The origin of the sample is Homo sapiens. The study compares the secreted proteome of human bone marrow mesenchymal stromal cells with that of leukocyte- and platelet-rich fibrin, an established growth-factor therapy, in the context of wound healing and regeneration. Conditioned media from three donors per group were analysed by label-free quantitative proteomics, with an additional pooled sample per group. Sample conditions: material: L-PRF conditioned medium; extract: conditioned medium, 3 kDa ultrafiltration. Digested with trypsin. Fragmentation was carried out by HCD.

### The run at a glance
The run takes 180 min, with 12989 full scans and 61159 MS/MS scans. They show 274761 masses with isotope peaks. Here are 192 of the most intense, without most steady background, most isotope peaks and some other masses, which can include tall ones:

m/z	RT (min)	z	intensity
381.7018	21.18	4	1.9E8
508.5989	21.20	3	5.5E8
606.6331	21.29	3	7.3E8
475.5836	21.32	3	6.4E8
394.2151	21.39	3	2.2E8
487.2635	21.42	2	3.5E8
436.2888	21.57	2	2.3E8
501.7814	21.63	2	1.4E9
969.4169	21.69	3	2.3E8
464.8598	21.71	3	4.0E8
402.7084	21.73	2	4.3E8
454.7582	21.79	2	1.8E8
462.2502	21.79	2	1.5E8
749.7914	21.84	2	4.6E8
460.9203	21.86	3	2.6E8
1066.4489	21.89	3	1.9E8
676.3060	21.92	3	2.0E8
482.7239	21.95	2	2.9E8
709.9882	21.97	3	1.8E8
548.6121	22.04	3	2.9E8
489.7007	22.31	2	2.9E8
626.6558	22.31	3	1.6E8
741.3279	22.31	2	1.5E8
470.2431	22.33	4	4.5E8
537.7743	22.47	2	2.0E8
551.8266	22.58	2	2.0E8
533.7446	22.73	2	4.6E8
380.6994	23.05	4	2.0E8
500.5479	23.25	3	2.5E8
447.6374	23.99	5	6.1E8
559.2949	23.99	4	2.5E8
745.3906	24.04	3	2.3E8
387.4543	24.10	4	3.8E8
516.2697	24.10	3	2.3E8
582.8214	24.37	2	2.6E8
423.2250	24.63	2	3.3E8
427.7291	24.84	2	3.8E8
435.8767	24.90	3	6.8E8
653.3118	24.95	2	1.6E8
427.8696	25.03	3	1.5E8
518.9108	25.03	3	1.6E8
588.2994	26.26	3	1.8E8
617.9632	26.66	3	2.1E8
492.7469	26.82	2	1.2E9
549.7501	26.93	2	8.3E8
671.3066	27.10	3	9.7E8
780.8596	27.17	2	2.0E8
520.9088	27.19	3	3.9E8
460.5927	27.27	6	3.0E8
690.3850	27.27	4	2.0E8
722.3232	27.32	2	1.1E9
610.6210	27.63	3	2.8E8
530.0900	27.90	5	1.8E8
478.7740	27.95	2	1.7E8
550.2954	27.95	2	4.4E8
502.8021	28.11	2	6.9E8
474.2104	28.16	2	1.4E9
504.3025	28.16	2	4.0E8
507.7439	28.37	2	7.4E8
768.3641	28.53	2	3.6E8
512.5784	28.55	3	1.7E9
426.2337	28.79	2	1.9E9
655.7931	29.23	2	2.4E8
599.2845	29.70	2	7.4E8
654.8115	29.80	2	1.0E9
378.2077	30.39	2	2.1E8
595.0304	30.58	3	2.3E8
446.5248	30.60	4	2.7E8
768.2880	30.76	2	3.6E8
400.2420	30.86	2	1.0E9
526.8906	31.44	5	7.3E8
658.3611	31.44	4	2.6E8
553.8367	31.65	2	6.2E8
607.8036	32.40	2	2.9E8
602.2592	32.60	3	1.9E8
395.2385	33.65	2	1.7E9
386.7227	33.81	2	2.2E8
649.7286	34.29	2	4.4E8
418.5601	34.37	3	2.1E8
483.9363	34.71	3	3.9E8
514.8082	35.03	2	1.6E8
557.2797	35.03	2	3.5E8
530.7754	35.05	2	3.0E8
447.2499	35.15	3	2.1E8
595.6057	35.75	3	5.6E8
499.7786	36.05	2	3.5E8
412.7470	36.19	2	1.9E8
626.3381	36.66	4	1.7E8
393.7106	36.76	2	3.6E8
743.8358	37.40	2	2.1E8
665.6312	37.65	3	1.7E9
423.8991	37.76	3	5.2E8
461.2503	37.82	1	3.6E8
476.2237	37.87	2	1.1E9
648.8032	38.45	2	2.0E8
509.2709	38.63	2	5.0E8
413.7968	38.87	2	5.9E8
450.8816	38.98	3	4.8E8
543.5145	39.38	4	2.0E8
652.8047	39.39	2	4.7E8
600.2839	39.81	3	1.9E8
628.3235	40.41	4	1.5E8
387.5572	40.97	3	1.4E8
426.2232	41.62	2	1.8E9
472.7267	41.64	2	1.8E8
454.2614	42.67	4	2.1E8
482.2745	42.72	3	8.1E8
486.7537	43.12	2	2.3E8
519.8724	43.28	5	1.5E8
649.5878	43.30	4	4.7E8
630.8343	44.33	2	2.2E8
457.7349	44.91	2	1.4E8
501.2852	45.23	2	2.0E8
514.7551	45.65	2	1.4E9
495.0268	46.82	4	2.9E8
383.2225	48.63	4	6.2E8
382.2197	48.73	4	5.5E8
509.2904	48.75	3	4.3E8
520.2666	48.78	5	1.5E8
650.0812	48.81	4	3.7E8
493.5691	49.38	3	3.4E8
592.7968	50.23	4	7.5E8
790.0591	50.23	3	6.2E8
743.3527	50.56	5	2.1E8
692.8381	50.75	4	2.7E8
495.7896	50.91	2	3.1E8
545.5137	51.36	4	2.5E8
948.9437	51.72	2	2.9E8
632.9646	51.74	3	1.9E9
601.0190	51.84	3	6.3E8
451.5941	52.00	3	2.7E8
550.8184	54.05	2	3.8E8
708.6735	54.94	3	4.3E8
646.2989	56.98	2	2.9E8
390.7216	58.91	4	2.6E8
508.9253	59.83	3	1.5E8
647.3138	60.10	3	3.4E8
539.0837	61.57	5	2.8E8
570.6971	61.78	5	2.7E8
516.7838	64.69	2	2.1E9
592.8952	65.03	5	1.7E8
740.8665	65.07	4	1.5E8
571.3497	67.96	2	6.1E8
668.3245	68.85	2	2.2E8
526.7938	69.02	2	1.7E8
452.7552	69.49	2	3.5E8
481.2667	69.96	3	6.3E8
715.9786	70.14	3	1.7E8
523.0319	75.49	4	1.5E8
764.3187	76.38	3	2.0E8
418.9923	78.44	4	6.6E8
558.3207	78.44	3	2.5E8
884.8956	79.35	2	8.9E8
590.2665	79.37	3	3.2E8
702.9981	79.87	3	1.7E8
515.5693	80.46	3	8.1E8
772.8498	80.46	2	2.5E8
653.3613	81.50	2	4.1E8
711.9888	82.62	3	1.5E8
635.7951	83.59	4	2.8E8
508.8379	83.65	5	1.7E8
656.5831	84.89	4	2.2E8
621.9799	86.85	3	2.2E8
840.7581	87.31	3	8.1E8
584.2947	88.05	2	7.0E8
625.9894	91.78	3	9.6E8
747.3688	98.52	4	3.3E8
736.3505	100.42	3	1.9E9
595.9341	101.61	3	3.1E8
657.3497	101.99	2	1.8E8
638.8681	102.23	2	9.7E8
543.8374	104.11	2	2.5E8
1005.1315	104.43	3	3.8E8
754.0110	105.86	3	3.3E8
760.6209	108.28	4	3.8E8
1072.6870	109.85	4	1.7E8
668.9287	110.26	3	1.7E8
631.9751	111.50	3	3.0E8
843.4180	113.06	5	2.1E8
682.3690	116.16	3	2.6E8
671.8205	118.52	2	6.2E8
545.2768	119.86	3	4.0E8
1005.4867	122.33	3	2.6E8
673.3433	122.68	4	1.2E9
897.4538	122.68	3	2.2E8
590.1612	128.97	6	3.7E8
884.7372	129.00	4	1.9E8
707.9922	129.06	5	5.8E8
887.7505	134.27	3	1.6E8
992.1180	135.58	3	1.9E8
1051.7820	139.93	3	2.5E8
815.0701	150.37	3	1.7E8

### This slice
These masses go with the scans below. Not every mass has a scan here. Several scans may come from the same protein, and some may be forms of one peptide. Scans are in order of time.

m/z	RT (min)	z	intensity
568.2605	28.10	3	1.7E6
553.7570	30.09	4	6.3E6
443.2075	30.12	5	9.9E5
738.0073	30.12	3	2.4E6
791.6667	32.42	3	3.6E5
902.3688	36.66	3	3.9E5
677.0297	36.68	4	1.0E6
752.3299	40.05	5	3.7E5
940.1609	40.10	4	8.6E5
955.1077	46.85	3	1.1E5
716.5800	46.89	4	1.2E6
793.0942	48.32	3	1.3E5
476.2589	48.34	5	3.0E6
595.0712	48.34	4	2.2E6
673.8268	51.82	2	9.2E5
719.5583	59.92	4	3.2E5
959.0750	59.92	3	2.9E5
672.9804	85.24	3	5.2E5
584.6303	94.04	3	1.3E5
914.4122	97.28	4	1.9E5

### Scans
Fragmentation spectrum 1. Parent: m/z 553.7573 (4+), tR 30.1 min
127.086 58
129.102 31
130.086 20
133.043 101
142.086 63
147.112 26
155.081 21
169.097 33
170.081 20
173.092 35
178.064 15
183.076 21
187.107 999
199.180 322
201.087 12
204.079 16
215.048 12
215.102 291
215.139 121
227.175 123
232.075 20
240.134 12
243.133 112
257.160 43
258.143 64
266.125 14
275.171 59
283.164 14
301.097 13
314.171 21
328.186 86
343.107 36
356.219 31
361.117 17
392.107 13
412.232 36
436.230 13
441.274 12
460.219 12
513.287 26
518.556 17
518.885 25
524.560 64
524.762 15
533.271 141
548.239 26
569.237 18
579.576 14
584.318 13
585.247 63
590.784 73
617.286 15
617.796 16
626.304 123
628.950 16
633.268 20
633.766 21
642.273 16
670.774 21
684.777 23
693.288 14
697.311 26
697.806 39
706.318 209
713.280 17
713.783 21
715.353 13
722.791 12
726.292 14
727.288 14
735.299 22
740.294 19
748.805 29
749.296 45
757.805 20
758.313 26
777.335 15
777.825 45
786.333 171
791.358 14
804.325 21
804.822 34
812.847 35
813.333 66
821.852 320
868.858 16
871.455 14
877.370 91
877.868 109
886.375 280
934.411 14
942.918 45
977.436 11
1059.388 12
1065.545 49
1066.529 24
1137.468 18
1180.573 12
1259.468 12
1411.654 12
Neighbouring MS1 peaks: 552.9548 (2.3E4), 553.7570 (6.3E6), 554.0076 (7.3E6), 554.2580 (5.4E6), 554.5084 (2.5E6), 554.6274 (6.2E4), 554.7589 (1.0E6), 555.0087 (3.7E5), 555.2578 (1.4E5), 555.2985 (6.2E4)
Candidates, best first:
* DVLLEAC[Carbamidomethyl]C[Carbamidomethyl]ADGHRMATHQK - 99%
Ion assignments:
147.112: y1
275.171: y2
412.232: y3
584.318: y5
715.353: y6
871.455: y7
436.230: y7(2+)
1065.545: y9
533.271: y9(2+)
1180.573: y10
590.784: y10(2+)
626.304: y11(2+)
706.318: y12(2+)
786.333: y13(2+)
524.560: y13(3+)
821.852: y14(2+)
548.239: y14(3+)
886.375: y15(2+)
942.918: y16(2+)
628.950: y16(3+)
215.102: b2
328.186: b3
441.274: b4
129.102: y1-18
130.086: y1-17
257.160: y2-18
258.143: y2-17
524.762: y9-17(2+)
617.796: y11-17(2+)
697.311: y12-18(2+)
697.806: y12-17(2+)
777.335: y13-18(2+)
777.825: y13-17(2+)
812.847: y14-18(2+)
813.333: y14-17(2+)
877.370: y15-18(2+)
877.868: y15-17(2+)
934.411: y16-17(2+)
187.107: a2
155.081: int. AT-18
173.092: int. AT
183.076: int. EA-18
199.180: int. LL-28
201.087: int. EA
204.079: int. AC[Carbamidomethyl]-28
215.139: int. LE-28
227.175: int. LL
232.075: int. AC[Carbamidomethyl]
243.133: int. LE
266.125: int. HQ
314.171: int. LEA
343.107: int. EAC[Carbamidomethyl]-18
356.219: int. LLE
361.117: int. EAC[Carbamidomethyl]
392.107: int. AC[Carbamidomethyl]C[Carbamidomethyl]
133.043: Imm-C(cam)

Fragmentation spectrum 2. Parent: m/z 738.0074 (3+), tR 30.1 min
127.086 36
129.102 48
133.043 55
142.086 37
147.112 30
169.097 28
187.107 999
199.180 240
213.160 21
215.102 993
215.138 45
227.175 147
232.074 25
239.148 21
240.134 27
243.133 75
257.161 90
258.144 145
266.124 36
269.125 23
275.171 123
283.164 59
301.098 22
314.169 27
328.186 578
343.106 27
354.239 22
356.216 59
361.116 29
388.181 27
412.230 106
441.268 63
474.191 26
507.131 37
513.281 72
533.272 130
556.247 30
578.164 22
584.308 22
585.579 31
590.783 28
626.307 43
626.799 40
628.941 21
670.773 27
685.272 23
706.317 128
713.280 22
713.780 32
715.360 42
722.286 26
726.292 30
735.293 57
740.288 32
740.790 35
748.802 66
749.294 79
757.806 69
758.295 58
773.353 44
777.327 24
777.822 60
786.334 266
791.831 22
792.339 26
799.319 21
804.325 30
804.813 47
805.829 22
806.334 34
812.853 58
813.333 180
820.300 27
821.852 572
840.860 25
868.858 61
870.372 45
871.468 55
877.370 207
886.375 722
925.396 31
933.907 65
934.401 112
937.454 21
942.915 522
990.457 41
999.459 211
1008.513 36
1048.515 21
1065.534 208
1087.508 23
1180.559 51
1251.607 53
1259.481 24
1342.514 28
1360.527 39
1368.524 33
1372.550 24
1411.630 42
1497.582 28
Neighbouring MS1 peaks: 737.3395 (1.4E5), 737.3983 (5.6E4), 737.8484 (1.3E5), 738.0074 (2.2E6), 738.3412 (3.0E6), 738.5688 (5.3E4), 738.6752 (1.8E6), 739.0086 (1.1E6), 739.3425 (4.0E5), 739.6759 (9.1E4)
The same neutral mass as scan 1, in a different charge state and at about the same time. Recurring here: scan 1's y10, y10(2+), y11(2+), y12(2+), y13(2+), y14(2+), y15(2+) and y16(2+).
Candidates, best first:
* DVLLEAC[Carbamidomethyl]C[Carbamidomethyl]ADGHRMATHQK - 99%
Ion assignments:
147.112: y1
275.171: y2
412.230: y3
513.281: y4
584.308: y5
715.360: y6
1008.513: y8
1065.534: y9
533.272: y9(2+)
1180.559: y10
590.783: y10(2+)
1251.607: y11
626.307: y11(2+)
1411.630: y12
706.317: y12(2+)
786.334: y13(2+)
821.852: y14(2+)
886.375: y15(2+)
942.915: y16(2+)
999.459: y17(2+)
215.102: b2
328.186: b3
441.268: b4
129.102: y1-18
257.161: y2-18
258.144: y2-17
1048.515: y9-17
777.327: y13-18(2+)
777.822: y13-17(2+)
812.853: y14-18(2+)
813.333: y14-17(2+)
877.370: y15-18(2+)
933.907: y16-18(2+)
934.401: y16-17(2+)
990.457: y17-18(2+)
806.334: b14-17(2+)
187.107: a2
199.180: int. LL-28
213.160: int. VL
215.138: int. LE-28
227.175: int. LL
232.074: int. AC[Carbamidomethyl]
243.133: int. LE
266.124: int. HQ
314.169: int. LEA
343.106: int. EAC[Carbamidomethyl]-18
356.216: int. LLE
361.116: int. EAC[Carbamidomethyl]
507.131: int. C[Carbamidomethyl]C[Carbamidomethyl]AD
133.043: Imm-C(cam)

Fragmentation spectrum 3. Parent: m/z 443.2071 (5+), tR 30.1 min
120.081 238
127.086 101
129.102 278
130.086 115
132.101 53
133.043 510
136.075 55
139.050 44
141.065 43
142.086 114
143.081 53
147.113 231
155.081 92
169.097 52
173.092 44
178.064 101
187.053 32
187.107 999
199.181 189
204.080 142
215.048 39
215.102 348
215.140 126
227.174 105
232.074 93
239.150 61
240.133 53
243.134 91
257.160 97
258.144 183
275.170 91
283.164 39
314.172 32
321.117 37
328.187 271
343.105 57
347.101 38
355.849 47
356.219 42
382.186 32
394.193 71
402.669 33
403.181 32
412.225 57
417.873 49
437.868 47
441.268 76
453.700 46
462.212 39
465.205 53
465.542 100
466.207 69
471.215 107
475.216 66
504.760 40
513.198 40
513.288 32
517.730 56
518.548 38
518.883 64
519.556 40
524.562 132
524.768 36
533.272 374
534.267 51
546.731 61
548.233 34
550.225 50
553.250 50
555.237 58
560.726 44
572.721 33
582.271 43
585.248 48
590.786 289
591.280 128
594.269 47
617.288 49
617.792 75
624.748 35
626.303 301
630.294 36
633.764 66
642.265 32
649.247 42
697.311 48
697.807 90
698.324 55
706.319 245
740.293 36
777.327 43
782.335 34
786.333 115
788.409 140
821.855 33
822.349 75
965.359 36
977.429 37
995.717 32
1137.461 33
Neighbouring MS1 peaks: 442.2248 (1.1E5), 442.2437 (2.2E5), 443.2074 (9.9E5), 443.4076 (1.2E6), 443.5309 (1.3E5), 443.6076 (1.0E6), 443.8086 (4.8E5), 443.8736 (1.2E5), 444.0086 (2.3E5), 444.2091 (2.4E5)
The same neutral mass as scan 1, at another charge and at about the same time. Shared peaks include scan 1's y9(2+), y10(2+), y11(2+), y12(2+), y13(2+), y13(3+), y14(2+) and y14(3+).
Candidates, best first:
* DVLLEAC[Carbamidomethyl]C[Carbamidomethyl]ADGHRMATHQK - 99%
Ion assignments:
147.113: y1
275.170: y2
412.225: y3
504.760: y8(2+)
533.272: y9(2+)
355.849: y9(3+)
590.786: y10(2+)
394.193: y10(3+)
626.303: y11(2+)
417.873: y11(3+)
706.319: y12(2+)
471.215: y12(3+)
786.333: y13(2+)
524.562: y13(3+)
821.855: y14(2+)
548.233: y14(3+)
215.102: b2
328.187: b3
441.268: b4
129.102: y1-18
130.086: y1-17
257.160: y2-18
258.144: y2-17
698.324: y6-17
582.271: y10-17(2+)
617.792: y11-17(2+)
697.311: y12-18(2+)
697.807: y12-17(2+)
777.327: y13-18(2+)
187.107: a2
155.081: int. AT-18
173.092: int. AT
199.181: int. LL-28
204.080: int. AC[Carbamidomethyl]-28
215.140: int. LE-28
227.174: int. LL
232.074: int. AC[Carbamidomethyl]
243.134: int. LE
314.172: int. LEA
347.101: int. C[Carbamidomethyl]AD
356.219: int. LLE
133.043: Imm-C(cam)

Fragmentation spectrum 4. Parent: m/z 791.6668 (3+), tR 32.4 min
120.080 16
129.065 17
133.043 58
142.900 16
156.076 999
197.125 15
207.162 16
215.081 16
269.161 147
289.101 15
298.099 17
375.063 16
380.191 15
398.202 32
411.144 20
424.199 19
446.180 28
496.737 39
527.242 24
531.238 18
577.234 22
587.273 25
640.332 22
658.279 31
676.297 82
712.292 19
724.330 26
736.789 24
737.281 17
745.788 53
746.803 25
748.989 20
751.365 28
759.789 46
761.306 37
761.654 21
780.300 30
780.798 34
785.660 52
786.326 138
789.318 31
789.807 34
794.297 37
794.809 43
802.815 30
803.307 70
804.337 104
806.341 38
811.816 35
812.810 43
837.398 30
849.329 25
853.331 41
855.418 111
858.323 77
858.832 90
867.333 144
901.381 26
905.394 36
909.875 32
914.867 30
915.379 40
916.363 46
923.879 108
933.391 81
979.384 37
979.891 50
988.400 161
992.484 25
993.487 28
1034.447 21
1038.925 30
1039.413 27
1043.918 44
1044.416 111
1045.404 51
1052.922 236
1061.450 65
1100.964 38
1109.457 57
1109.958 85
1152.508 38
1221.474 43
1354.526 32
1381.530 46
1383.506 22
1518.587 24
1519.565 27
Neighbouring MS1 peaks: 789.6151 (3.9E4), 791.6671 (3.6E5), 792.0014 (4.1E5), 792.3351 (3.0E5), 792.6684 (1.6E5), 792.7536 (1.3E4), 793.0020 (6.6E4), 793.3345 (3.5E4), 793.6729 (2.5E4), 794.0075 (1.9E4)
Candidates, best first:
* EC[Carbamidomethyl]RMVQEQC[Carbamidomethyl]C[Carbamidomethyl]HSQLEELH - 99%
Ion assignments:
156.076: y1
269.161: y2
398.202: y3
527.242: y4
640.332: y5
855.418: y7
992.484: y8
496.737: y8(2+)
1152.508: y9
446.180: b3
676.297: b5
804.337: b6
933.391: b7
1061.450: b8
531.238: b8(2+)
1221.474: b9
1381.530: b10
1518.587: b11
759.789: b11(2+)
803.307: b12(2+)
867.333: b13(2+)
923.879: b14(2+)
988.400: b15(2+)
1052.922: b16(2+)
1109.457: b17(2+)
380.191: y3-18
751.365: y6-17
837.398: y7-18
712.292: y11-17(2+)
215.081: b3-17(2+)
658.279: b5-18
786.326: b6-18
915.379: b7-18
916.363: b7-17
1044.416: b8-17
794.297: b12-18(2+)
858.323: b13-18(2+)
858.832: b13-17(2+)
914.867: b14-18(2+)
979.384: b15-18(2+)
979.891: b15-17(2+)
1043.918: b16-18(2+)
1100.964: b17-17(2+)
905.394: a7
785.660: precursor-18(3+)
298.099: int. C[Carbamidomethyl]H
133.043: Imm-C(cam)
993.487: y8+i
1109.958: b17(2+)+i

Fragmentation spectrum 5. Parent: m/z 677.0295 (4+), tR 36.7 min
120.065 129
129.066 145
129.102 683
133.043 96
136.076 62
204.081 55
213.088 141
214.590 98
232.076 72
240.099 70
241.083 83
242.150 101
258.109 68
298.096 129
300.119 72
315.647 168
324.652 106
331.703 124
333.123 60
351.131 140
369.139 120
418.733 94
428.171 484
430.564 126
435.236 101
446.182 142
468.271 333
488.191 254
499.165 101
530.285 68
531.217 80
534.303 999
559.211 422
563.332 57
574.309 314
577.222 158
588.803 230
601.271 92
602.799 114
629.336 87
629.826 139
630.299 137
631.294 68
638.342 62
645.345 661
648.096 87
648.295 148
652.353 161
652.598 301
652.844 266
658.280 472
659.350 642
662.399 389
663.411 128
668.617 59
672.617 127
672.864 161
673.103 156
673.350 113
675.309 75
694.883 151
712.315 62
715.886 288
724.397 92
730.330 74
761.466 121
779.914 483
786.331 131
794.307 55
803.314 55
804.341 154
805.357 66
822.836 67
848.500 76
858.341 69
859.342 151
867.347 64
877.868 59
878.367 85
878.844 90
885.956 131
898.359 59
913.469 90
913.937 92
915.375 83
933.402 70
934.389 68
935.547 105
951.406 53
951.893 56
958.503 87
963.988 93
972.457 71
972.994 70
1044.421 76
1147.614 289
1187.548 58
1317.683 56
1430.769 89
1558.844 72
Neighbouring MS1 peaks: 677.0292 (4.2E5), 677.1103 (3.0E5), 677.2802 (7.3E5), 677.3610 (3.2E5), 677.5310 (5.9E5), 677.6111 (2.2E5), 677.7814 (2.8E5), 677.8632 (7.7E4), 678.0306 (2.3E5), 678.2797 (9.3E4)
Against scan 4, this peptide measures about 332.11 Da heavier. Shared peaks include scan 4's b3, b6, b7, b12(2+) and b13(2+). Shifted by that mass: that scan's y1 to 488.191 (y4 here), y2 to 601.271 (y5 here), y3 to 730.330 (y6 here), y5 to 972.457 (y8 here), y7 to 1187.548 (y10 here).
Candidates, best first:
* EC[Carbamidomethyl]RMVQEQC[Carbamidomethyl]C[Carbamidomethyl]HSQLEELHC[Carbamidomethyl]AT - 99%
Ion assignments:
120.065: y1
351.131: y3
488.191: y4
601.271: y5
730.330: y6
972.457: y8
1187.548: y10
822.836: y13(2+)
859.342: y20(3+)
446.182: b3
577.222: b4
804.341: b6
933.402: b7
803.314: b12(2+)
867.347: b13(2+)
333.123: y3-18
712.315: y6-18
877.868: y14-18(2+)
428.171: b3-18
214.590: b3-18(2+)
559.211: b4-18
658.280: b5-18
786.331: b6-18
915.375: b7-18
1044.421: b8-17
794.307: b12-18(2+)
858.341: b13-18(2+)
133.043: Imm-C(cam)
878.367: y14-18(2+)+i

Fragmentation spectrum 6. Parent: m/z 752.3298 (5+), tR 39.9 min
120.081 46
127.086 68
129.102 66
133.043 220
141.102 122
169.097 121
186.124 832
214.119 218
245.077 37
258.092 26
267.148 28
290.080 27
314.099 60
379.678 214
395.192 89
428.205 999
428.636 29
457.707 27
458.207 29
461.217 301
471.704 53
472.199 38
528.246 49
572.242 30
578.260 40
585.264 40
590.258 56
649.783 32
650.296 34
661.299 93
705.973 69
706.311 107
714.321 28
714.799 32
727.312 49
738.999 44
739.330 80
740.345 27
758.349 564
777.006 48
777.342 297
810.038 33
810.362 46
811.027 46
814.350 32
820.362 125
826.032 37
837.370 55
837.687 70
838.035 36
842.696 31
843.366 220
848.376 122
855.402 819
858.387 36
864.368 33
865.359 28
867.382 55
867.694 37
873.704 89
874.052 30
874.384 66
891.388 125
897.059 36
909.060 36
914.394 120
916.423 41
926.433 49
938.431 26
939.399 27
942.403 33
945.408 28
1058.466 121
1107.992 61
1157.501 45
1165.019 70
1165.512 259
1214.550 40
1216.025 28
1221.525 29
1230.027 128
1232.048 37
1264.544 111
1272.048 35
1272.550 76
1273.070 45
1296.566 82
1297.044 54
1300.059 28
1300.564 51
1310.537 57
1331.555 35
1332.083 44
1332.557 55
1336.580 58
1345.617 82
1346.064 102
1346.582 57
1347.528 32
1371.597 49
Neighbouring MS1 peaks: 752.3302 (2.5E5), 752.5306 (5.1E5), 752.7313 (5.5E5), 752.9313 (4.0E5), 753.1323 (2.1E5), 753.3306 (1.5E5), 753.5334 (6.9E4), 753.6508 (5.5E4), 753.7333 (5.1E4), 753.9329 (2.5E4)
Candidates, best first:
* NVPNC[Carbamidomethyl]GRGYHLNEEGTRC[Carbamidomethyl]VDVDEC[Carbamidomethyl]APPAEPC[Carbamidomethyl]GK - 90%
Ion assignments:
461.217: y4
590.258: y5
661.299: y6
758.349: y7
379.678: y7(2+)
926.433: y9
1058.466: y28(3+)
214.119: b2
855.402: b8
428.205: b8(2+)
578.260: b10(2+)
1165.019: b20(2+)
777.006: b20(3+)
1214.550: b21(2+)
810.038: b21(3+)
1272.048: b22(2+)
848.376: b22(3+)
1336.580: b23(2+)
891.388: b23(3+)
129.102: y1-18
572.242: y5-18
740.345: y7-18
706.311: y13-18(2+)
837.370: b8-18
186.124: a2
141.102: int. AP-28
169.097: int. AP
245.077: int. DE
258.092: int. PC[Carbamidomethyl]
290.080: int. EC[Carbamidomethyl]
395.192: int. PPAE
133.043: Imm-C(cam)
1272.550: b22(2+)+i

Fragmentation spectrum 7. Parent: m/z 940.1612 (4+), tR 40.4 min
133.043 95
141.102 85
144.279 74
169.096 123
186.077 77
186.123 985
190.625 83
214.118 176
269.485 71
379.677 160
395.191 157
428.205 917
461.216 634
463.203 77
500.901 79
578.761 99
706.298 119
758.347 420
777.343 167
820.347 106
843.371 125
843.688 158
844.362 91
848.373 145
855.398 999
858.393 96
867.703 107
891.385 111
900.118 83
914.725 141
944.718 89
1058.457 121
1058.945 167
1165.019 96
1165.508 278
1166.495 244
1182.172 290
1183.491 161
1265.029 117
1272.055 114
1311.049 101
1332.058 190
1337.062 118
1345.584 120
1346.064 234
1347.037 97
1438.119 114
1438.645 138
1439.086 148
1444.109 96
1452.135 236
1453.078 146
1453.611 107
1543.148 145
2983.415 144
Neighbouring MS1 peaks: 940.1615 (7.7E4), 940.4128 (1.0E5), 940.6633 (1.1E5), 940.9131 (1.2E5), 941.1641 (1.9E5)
The same neutral mass as scan 6, at another charge and at about the same time. The peaks in common include scan 6's b20(2+), b22(2+), b22(3+), b23(3+), y4, y7, y7(2+) and y28(3+).
Candidates, best first:
* NVPNC[Carbamidomethyl]GRGYHLNEEGTRC[Carbamidomethyl]VDVDEC[Carbamidomethyl]APPAEPC[Carbamidomethyl]GK - 90%
Ion assignments:
461.216: y4
758.347: y7
379.677: y7(2+)
1058.457: y28(3+)
1182.172: y31(3+)
214.118: b2
1165.019: b20(2+)
1272.055: b22(2+)
848.373: b22(3+)
891.385: b23(3+)
944.718: b24(3+)
706.298: y13-18(2+)
186.123: a2
141.102: int. AP-28
169.096: int. AP
395.191: int. PPAE
133.043: Imm-C(cam)

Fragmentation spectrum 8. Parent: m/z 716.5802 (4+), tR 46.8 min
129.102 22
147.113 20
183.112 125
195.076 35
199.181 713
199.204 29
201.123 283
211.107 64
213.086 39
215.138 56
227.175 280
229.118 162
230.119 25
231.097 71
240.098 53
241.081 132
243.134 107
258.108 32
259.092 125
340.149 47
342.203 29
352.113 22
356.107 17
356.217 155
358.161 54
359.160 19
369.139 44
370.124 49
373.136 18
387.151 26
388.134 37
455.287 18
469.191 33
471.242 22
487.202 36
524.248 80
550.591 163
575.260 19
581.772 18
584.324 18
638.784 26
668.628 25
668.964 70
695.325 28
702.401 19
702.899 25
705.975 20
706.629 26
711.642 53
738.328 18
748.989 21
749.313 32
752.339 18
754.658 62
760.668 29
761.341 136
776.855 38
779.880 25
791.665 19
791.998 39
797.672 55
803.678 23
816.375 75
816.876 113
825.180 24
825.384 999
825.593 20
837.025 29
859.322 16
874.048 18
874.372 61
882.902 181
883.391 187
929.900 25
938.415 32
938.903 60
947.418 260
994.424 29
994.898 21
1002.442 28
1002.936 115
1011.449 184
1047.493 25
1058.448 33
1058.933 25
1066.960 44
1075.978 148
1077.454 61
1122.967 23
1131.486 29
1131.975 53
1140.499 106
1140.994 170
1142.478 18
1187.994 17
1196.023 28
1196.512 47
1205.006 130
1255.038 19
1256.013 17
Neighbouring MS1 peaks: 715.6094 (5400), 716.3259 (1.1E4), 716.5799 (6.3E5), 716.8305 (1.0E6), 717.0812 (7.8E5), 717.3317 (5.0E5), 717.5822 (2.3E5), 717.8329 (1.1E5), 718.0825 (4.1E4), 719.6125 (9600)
Candidates, best first:
* IIEVEEEQEDPYLNDRC[Carbamidomethyl]RGGGPC[Carbamidomethyl]K - 99%
Ion assignments:
147.113: y1
575.260: y6
1047.493: y9
524.248: y9(2+)
581.772: y10(2+)
638.784: y11(2+)
695.325: y12(2+)
776.855: y13(2+)
825.384: y14(2+)
550.591: y14(3+)
882.902: y15(2+)
947.418: y16(2+)
1011.449: y17(2+)
1075.978: y18(2+)
1140.499: y19(2+)
760.668: y19(3+)
1205.006: y20(2+)
803.678: y20(3+)
227.175: b2
356.217: b3
455.287: b4
584.324: b5
1066.960: b17(2+)
129.102: y1-18
874.372: y8-17
816.375: y14-18(2+)
816.876: y14-17(2+)
938.415: y16-18(2+)
938.903: y16-17(2+)
1002.442: y17-18(2+)
1002.936: y17-17(2+)
1131.486: y19-18(2+)
1131.975: y19-17(2+)
1058.448: b17-17(2+)
199.181: a2
201.123: int. EV-28
211.107: int. EV-18
213.086: int. DP
215.138: int. IE-28
229.118: int. EV
231.097: int. EE-28
240.098: int. EQ-18
241.081: int. EE-18
243.134: int. IE
258.108: int. EQ
259.092: int. EE
340.149: int. EVE-18
342.203: int. IEV
358.161: int. EVE
369.139: int. EEQ-18
370.124: int. EEE-18
373.136: int. QED
387.151: int. EEQ
388.134: int. EEE
471.242: int. IEVE
487.202: int. EVEE
1140.994: y19(2+)+i

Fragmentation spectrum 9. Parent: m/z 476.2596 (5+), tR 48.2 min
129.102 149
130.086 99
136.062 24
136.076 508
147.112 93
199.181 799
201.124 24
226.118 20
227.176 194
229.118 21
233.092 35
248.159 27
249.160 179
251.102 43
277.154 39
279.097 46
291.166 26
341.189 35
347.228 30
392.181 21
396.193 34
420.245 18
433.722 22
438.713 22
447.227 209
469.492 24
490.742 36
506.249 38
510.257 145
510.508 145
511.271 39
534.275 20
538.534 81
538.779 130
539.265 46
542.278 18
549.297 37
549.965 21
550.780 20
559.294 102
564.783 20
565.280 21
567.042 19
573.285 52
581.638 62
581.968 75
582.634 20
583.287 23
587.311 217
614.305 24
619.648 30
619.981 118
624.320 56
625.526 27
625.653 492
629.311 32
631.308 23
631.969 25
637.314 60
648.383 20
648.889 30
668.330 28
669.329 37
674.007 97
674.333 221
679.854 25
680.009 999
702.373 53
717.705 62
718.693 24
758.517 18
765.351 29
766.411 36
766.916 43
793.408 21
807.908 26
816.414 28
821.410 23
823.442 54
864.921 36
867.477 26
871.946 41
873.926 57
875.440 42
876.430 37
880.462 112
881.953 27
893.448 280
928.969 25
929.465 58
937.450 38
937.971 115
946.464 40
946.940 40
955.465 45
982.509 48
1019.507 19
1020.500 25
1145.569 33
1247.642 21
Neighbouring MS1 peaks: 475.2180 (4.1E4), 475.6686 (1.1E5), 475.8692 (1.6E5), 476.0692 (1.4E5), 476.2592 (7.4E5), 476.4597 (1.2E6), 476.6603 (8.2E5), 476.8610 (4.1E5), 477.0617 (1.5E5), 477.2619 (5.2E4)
Candidates, best first:
* LLIYDNNKRPSGIPDRFSGSK - 99%
Ion assignments:
147.112: y1
291.166: y3
341.189: y6(2+)
893.448: y8
447.227: y8(2+)
1247.642: y12
624.320: y12(2+)
702.373: y13(2+)
766.411: y14(2+)
823.442: y15(2+)
549.297: y15(3+)
880.462: y16(2+)
587.311: y16(3+)
937.971: y17(2+)
625.653: y17(3+)
1019.507: y18(2+)
680.009: y18(3+)
717.705: y19(3+)
227.176: b2
129.102: y1-18
130.086: y1-17
875.440: y8-18
876.430: y8-17
438.713: y8-17(2+)
871.946: y16-17(2+)
928.969: y17-18(2+)
929.465: y17-17(2+)
199.181: a2
249.160: int. IY-28
251.102: int. YD-28
277.154: int. IY
279.097: int. YD
392.181: int. IYD
136.076: Imm-Y
766.916: y14(2+)+i

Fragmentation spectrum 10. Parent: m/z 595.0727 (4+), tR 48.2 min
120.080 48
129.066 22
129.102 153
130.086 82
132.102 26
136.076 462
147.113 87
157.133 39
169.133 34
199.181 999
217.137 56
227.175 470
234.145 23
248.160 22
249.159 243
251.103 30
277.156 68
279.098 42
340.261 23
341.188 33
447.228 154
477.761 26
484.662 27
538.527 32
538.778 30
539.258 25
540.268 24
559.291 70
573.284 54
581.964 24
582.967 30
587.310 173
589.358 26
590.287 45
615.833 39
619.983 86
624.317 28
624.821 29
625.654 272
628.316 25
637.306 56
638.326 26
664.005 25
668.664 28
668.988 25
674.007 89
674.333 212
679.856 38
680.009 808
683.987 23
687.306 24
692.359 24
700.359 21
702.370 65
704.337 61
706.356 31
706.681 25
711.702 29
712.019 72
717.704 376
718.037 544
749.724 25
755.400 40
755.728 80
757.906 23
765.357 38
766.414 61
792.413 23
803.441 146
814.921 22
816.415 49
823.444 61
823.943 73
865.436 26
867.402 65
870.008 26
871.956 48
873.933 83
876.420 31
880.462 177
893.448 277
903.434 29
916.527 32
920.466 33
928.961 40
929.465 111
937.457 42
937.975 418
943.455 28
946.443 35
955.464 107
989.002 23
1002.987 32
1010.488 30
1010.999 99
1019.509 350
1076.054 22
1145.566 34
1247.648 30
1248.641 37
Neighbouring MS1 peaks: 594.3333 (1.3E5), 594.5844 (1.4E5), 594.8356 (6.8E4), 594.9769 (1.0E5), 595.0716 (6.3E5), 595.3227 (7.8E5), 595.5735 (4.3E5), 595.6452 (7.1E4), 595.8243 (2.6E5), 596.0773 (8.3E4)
The same neutral mass as scan 9, in a different charge state and at about the same time. Shared peaks include scan 9's y15(2+), y16(2+), y16(3+), y17(2+), y17(3+), y18(2+), y18(3+) and y19(3+).
Candidates, best first:
* LLIYDNNKRPSGIPDRFSGSK - 99%
Ion assignments:
147.113: y1
234.145: y2
341.188: y6(2+)
893.448: y8
447.228: y8(2+)
1247.648: y12
624.317: y12(2+)
702.370: y13(2+)
766.414: y14(2+)
823.444: y15(2+)
880.462: y16(2+)
587.310: y16(3+)
937.975: y17(2+)
625.654: y17(3+)
1019.509: y18(2+)
680.009: y18(3+)
1076.054: y19(2+)
717.704: y19(3+)
538.527: y19(4+)
755.400: y20(3+)
227.175: b2
340.261: b3
129.102: y1-18
130.086: y1-17
876.420: y8-17
757.906: y14-17(2+)
871.956: y16-17(2+)
929.465: y17-17(2+)
1010.999: y18-17(2+)
199.181: a2
249.159: int. IY-28
251.103: int. YD-28
277.156: int. IY
279.098: int. YD
120.080: Imm-F
136.076: Imm-Y
538.778: y19(4+)+i
624.821: y12(2+)+i
718.037: y19(3+)+i
823.943: y15(2+)+i
1248.641: y12+i

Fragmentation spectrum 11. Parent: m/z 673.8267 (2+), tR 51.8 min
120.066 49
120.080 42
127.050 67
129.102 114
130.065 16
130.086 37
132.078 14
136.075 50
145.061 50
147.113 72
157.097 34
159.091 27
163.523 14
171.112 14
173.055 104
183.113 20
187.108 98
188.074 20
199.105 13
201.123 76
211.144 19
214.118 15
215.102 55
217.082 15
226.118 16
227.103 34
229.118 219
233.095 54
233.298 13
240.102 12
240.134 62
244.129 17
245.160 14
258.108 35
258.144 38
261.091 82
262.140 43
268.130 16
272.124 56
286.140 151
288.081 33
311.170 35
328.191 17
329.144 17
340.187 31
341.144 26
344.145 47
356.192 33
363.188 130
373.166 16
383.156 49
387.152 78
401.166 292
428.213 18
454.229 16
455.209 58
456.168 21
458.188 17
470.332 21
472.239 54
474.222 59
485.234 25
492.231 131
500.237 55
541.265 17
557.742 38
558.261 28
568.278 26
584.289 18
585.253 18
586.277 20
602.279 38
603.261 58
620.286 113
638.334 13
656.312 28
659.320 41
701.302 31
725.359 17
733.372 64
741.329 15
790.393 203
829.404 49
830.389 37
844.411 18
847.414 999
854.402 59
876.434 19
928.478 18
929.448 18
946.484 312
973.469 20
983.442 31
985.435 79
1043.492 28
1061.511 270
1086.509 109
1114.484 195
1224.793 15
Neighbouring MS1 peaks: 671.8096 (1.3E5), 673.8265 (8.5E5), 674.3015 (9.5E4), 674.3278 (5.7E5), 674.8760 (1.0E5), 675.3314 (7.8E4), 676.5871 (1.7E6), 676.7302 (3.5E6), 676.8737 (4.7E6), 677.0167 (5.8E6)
Candidates, best first:
* GDLDVGGLQETDK - 99%
Ion assignments:
147.113: y1
262.140: y2
363.188: y3
492.231: y4
620.286: y5
733.372: y6
790.393: y7
847.414: y8
946.484: y9
1061.511: y10
173.055: b2
286.140: b3
401.166: b4
500.237: b5
129.102: y1-18
130.086: y1-17
244.129: y2-18
474.222: y4-18
602.279: y5-18
603.261: y5-17
829.404: y8-18
830.389: y8-17
928.478: y9-18
1043.492: y10-18
268.130: b3-18
383.156: b4-18
145.061: a2
258.144: a3
472.239: a5
157.097: int. VG
171.112: int. GL
187.108: int. DV-28
201.123: int. DL-28
214.118: int. VGG
215.102: int. DV
217.082: int. TD
229.118: int. DL
258.108: int. QE
272.124: int. DVG
329.144: int. DVGG
344.145: int. DLD
356.192: int. GGLQ
428.213: int. GLQE

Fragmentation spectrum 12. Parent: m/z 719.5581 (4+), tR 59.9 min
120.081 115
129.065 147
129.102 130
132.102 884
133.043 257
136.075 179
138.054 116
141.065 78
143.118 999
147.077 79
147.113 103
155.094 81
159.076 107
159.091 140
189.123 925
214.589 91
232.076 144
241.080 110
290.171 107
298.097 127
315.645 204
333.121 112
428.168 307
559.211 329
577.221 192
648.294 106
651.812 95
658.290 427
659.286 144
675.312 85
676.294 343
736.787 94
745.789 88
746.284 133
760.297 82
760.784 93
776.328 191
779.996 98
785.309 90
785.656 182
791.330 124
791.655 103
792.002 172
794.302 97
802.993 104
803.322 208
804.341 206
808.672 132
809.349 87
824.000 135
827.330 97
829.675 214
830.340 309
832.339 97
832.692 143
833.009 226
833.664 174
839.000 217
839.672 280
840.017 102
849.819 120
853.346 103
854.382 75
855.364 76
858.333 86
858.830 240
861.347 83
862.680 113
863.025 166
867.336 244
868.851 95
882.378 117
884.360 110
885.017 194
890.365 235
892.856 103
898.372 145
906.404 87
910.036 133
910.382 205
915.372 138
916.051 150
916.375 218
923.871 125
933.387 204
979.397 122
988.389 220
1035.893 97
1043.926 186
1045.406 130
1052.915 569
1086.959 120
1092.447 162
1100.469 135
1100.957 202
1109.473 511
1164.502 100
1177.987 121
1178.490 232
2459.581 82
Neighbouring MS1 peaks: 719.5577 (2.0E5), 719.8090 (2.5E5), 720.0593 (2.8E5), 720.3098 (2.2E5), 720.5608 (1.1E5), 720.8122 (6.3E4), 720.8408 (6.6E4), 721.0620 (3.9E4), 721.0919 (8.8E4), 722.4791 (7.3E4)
Compared with scan 5, this peptide measures about 170.11 Da heavier. Shared peaks include that scan's b4, b6, b7 and b13(2+). Shifted by that mass, divided by the ion's charge: scan 5's y1 to 290.171 (y3 here), y4 to 658.290 (y6 here), y20(3+) to 916.051 (y22(3+) here).
Candidates, best first:
* EC[Carbamidomethyl]RMVQEQC[Carbamidomethyl]C[Carbamidomethyl]HSQLEELHC[Carbamidomethyl]ATGI - 99%
Ion assignments:
132.102: y1
189.123: y2
290.171: y3
658.290: y6
1100.469: y18(2+)
916.051: y22(3+)
577.221: b4
676.294: b5
804.341: b6
933.387: b7
867.336: b13(2+)
923.871: b14(2+)
988.389: b15(2+)
1052.915: b16(2+)
1109.473: b17(2+)
1177.987: b18(2+)
785.656: b18(3+)
839.000: b19(3+)
862.680: b20(3+)
915.372: b22(3+)
428.168: b3-18
214.589: b3-18(2+)
559.211: b4-18
916.375: b7-17
794.302: b12-18(2+)
858.333: b13-18(2+)
858.830: b13-17(2+)
979.397: b15-18(2+)
1043.926: b16-18(2+)
1100.957: b17-17(2+)
648.294: a5
141.065: int. TG-18
159.076: int. TG
232.076: int. C[Carbamidomethyl]A
298.097: int. C[Carbamidomethyl]H
333.121: int. C[Carbamidomethyl]AT
133.043: Imm-C(cam)
1178.490: b18(2+)+i

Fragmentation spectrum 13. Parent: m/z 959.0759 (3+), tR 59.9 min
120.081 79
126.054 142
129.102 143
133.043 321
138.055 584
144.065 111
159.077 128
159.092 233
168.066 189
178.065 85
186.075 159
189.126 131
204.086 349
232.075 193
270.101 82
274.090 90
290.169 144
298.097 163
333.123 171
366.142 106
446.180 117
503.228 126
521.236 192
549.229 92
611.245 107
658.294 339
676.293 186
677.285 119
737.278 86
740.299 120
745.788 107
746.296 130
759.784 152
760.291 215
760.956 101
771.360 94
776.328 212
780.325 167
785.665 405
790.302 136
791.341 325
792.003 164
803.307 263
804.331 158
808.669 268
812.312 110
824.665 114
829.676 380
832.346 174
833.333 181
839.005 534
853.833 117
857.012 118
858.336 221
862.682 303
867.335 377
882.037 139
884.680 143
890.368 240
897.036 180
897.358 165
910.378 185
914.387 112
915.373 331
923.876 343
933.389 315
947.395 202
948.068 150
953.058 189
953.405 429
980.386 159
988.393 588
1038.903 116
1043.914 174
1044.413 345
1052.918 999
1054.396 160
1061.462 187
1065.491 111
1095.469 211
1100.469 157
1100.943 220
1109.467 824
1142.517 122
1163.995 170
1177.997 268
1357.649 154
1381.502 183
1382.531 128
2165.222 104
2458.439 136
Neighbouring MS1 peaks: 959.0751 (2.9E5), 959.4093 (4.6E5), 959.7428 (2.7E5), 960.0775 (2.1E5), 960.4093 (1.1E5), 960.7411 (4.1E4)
Same neutral mass as scan 12, at another charge and at about the same time. Recurring here: scan 12's b15(2+), b16(2+), b17(2+), b18(2+), y2, y3, y6 and y18(2+).
Candidates, best first:
* EC[Carbamidomethyl]RMVQEQC[Carbamidomethyl]C[Carbamidomethyl]HSQLEELHC[Carbamidomethyl]ATGI - 99%
Ion assignments:
189.126: y2
290.169: y3
521.236: y5
658.294: y6
1357.649: y12
1100.469: y18(2+)
446.180: b3
676.293: b5
933.389: b7
1061.462: b8
611.245: b9(2+)
1381.502: b10
759.784: b11(2+)
803.307: b12(2+)
867.335: b13(2+)
923.876: b14(2+)
988.393: b15(2+)
1052.918: b16(2+)
1109.467: b17(2+)
1177.997: b18(2+)
503.228: y5-18
915.373: b7-18
1044.413: b8-17
858.336: b13-18(2+)
1043.914: b16-18(2+)
1100.943: b17-17(2+)
953.058: precursor-18(3+)
953.405: precursor-17(3+)
159.077: int. TG
232.075: int. C[Carbamidomethyl]A
270.101: int. C[Carbamidomethyl]H-28
298.097: int. C[Carbamidomethyl]H
333.123: int. C[Carbamidomethyl]AT
133.043: Imm-C(cam)
760.291: b11(2+)+i

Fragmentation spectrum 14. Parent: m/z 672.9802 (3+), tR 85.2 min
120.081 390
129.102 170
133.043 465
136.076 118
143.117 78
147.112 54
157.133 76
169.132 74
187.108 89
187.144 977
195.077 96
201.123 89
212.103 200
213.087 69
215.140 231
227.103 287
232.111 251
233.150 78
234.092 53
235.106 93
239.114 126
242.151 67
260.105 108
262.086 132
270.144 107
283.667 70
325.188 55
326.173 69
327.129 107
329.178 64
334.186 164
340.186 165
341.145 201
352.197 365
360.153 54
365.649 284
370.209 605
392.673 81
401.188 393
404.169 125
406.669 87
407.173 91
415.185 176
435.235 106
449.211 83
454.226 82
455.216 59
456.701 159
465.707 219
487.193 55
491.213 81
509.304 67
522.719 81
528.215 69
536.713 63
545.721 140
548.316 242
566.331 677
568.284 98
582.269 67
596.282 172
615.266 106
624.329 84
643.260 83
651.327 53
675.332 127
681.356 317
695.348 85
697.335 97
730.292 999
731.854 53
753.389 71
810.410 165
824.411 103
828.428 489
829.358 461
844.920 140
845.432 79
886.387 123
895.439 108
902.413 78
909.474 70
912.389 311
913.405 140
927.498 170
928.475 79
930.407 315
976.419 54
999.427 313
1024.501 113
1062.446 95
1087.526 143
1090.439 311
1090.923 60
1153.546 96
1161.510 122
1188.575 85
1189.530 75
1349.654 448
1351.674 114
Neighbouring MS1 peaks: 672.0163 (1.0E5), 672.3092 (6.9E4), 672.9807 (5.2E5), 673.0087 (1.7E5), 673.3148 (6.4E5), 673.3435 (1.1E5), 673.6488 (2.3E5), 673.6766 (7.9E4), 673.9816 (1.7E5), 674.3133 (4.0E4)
Candidates, best first:
* SC[Carbamidomethyl]RPNDVTC[Carbamidomethyl]VFDPVHTI - 99%
Ion assignments:
233.150: y2
370.209: y3
566.331: y5
283.667: y5(2+)
681.356: y6
828.428: y7
927.498: y8
1087.526: y9
1188.575: y10
404.169: b3
615.266: b5
730.292: b6
365.649: b6(2+)
829.358: b7
415.185: b7(2+)
930.407: b8
465.707: b8(2+)
1090.439: b9
545.721: b9(2+)
215.140: y2-18
352.197: y3-18
548.316: y5-18
810.410: y7-18
909.474: y8-18
406.669: b7-17(2+)
912.389: b8-18
456.701: b8-18(2+)
536.713: b9-18(2+)
902.413: a8
1062.446: a9
201.123: int. VT
212.103: int. PN
213.087: int. DP
232.111: int. C[Carbamidomethyl]V-28
234.092: int. TC[Carbamidomethyl]-28
239.114: int. HT
260.105: int. C[Carbamidomethyl]V
262.086: int. TC[Carbamidomethyl]
327.129: int. PND
334.186: int. PVH
360.153: int. FDP
407.173: int. C[Carbamidomethyl]VF
435.235: int. PVHT
449.211: int. DPVH
120.081: Imm-F
133.043: Imm-C(cam)

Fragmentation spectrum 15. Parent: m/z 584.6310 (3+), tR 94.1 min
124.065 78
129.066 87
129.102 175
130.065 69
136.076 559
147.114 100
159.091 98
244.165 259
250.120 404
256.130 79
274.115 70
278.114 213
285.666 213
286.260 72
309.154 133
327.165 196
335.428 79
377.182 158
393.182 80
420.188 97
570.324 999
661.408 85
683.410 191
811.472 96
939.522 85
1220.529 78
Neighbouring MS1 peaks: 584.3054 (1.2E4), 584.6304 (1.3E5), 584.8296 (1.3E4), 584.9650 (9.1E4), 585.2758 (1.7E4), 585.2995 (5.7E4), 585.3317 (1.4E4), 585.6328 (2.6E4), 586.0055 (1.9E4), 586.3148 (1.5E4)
Candidates, best first:
* NYVSWYQQLPGTAPK - 99%
Ion assignments:
147.114: y1
244.165: y2
570.324: y6
285.666: y6(2+)
683.410: y7
811.472: y8
939.522: y9
278.114: b2
377.182: b3
129.102: y1-18
250.120: a2
256.130: int. PGT
327.165: int. PGTA
420.188: int. YQQ
136.076: Imm-Y
159.091: Imm-W

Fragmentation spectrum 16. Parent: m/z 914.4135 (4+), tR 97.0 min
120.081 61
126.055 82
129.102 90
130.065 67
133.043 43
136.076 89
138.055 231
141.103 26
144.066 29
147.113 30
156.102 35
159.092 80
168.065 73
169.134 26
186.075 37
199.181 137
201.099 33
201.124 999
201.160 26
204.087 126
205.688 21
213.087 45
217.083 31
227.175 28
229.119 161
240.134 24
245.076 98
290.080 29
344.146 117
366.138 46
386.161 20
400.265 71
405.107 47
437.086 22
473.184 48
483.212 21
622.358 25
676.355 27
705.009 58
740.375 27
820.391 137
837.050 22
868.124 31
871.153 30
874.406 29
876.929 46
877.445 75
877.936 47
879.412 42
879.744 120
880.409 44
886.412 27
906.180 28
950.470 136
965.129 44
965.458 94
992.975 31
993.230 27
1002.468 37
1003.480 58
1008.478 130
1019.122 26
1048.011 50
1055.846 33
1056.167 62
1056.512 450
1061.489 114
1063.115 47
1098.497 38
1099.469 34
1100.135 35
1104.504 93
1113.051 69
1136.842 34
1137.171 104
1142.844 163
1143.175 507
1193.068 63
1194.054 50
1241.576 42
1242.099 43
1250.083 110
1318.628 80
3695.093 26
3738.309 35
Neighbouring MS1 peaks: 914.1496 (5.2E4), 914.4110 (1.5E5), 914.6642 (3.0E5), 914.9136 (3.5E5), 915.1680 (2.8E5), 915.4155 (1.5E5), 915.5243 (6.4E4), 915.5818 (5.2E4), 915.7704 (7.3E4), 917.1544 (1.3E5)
Candidates, best first:
* DIDEC[Carbamidomethyl]ESGIHNC[Carbamidomethyl]LPDFIC[Carbamidomethyl]QNTLGSFRC[Carbamidomethyl]RP[Oxidation]K - 55%
Ion assignments:
147.113: y1
676.355: y11(2+)
740.375: y12(2+)
820.391: y13(2+)
876.929: y14(2+)
950.470: y15(2+)
1056.512: y17(2+)
1113.051: y18(2+)
1193.068: y19(2+)
1250.083: y20(2+)
1318.628: y21(2+)
879.412: y21(3+)
965.129: y24(3+)
1061.489: y26(3+)
1104.504: y27(3+)
1142.844: y28(3+)
229.119: b2
344.146: b3
473.184: b4
129.102: y1-18
1048.011: y17-17(2+)
1241.576: y20-17(2+)
201.124: a2
213.087: int. PD
217.083: int. ES
245.076: int. DE
290.080: int. EC[Carbamidomethyl]
405.107: int. DEC[Carbamidomethyl]
120.081: Imm-F
133.043: Imm-C(cam)
879.744: y21(3+)+i
965.458: y24(3+)+i
1143.175: y28(3+)+i

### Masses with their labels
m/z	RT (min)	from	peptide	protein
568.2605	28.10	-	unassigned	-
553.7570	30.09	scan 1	DVLLEAC[Carbamidomethyl]C[Carbamidomethyl]ADGHRMATHQK	FBLN1
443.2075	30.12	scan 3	DVLLEAC[Carbamidomethyl]C[Carbamidomethyl]ADGHRMATHQK	FBLN1
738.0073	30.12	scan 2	DVLLEAC[Carbamidomethyl]C[Carbamidomethyl]ADGHRMATHQK	FBLN1
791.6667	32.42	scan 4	EC[Carbamidomethyl]RMVQEQC[Carbamidomethyl]C[Carbamidomethyl]HSQLEELH	FBLN1
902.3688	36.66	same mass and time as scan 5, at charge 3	EC[Carbamidomethyl]RMVQEQC[Carbamidomethyl]C[Carbamidomethyl]HSQLEELHC[Carbamidomethyl]AT	FBLN1
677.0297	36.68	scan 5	EC[Carbamidomethyl]RMVQEQC[Carbamidomethyl]C[Carbamidomethyl]HSQLEELHC[Carbamidomethyl]AT	FBLN1
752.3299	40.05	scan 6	NVPNC[Carbamidomethyl]GRGYHLNEEGTRC[Carbamidomethyl]VDVDEC[Carbamidomethyl]APPAEPC[Carbamidomethyl]GK	FBLN1
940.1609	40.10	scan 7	NVPNC[Carbamidomethyl]GRGYHLNEEGTRC[Carbamidomethyl]VDVDEC[Carbamidomethyl]APPAEPC[Carbamidomethyl]GK	FBLN1
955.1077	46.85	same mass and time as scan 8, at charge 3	IIEVEEEQEDPYLNDRC[Carbamidomethyl]RGGGPC[Carbamidomethyl]K	FBLN1
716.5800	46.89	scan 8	IIEVEEEQEDPYLNDRC[Carbamidomethyl]RGGGPC[Carbamidomethyl]K	FBLN1
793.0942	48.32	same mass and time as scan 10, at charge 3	LLIYDNNKRPSGIPDRFSGSK	IGLV1-51
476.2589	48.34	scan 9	LLIYDNNKRPSGIPDRFSGSK	IGLV1-51
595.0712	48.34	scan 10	LLIYDNNKRPSGIPDRFSGSK	IGLV1-51
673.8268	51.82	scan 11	GDLDVGGLQETDK	FBLN1
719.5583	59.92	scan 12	EC[Carbamidomethyl]RMVQEQC[Carbamidomethyl]C[Carbamidomethyl]HSQLEELHC[Carbamidomethyl]ATGI	FBLN1
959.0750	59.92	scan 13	EC[Carbamidomethyl]RMVQEQC[Carbamidomethyl]C[Carbamidomethyl]HSQLEELHC[Carbamidomethyl]ATGI	FBLN1
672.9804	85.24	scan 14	SC[Carbamidomethyl]RPNDVTC[Carbamidomethyl]VFDPVHTI	FBLN1
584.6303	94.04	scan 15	NYVSWYQQLPGTAPK	IGLV1-51
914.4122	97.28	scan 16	DIDEC[Carbamidomethyl]ESGIHNC[Carbamidomethyl]LPDFIC[Carbamidomethyl]QNTLGSFRC[Carbamidomethyl]RP[Oxidation]K (uncertain)	FBLN1, if the peptide is right

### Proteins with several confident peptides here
- Scans 1, 2, 3, 4, 5, 6, 7, 8, 11, 12, 13 and 14: 8 peptides of Fibulin-1 (FBLN1, P23142). These scans cover residues 30-48, 60-82, 151-187, 337-369 and 580-596 of its 703 residues. Scan 16 may belong here too.
- Scans 9, 10 and 15: 2 peptides of Immunoglobulin lambda variable 1-51 (IGLV1-51, P01701). These scans cover residues 51-86 of its 117 residues.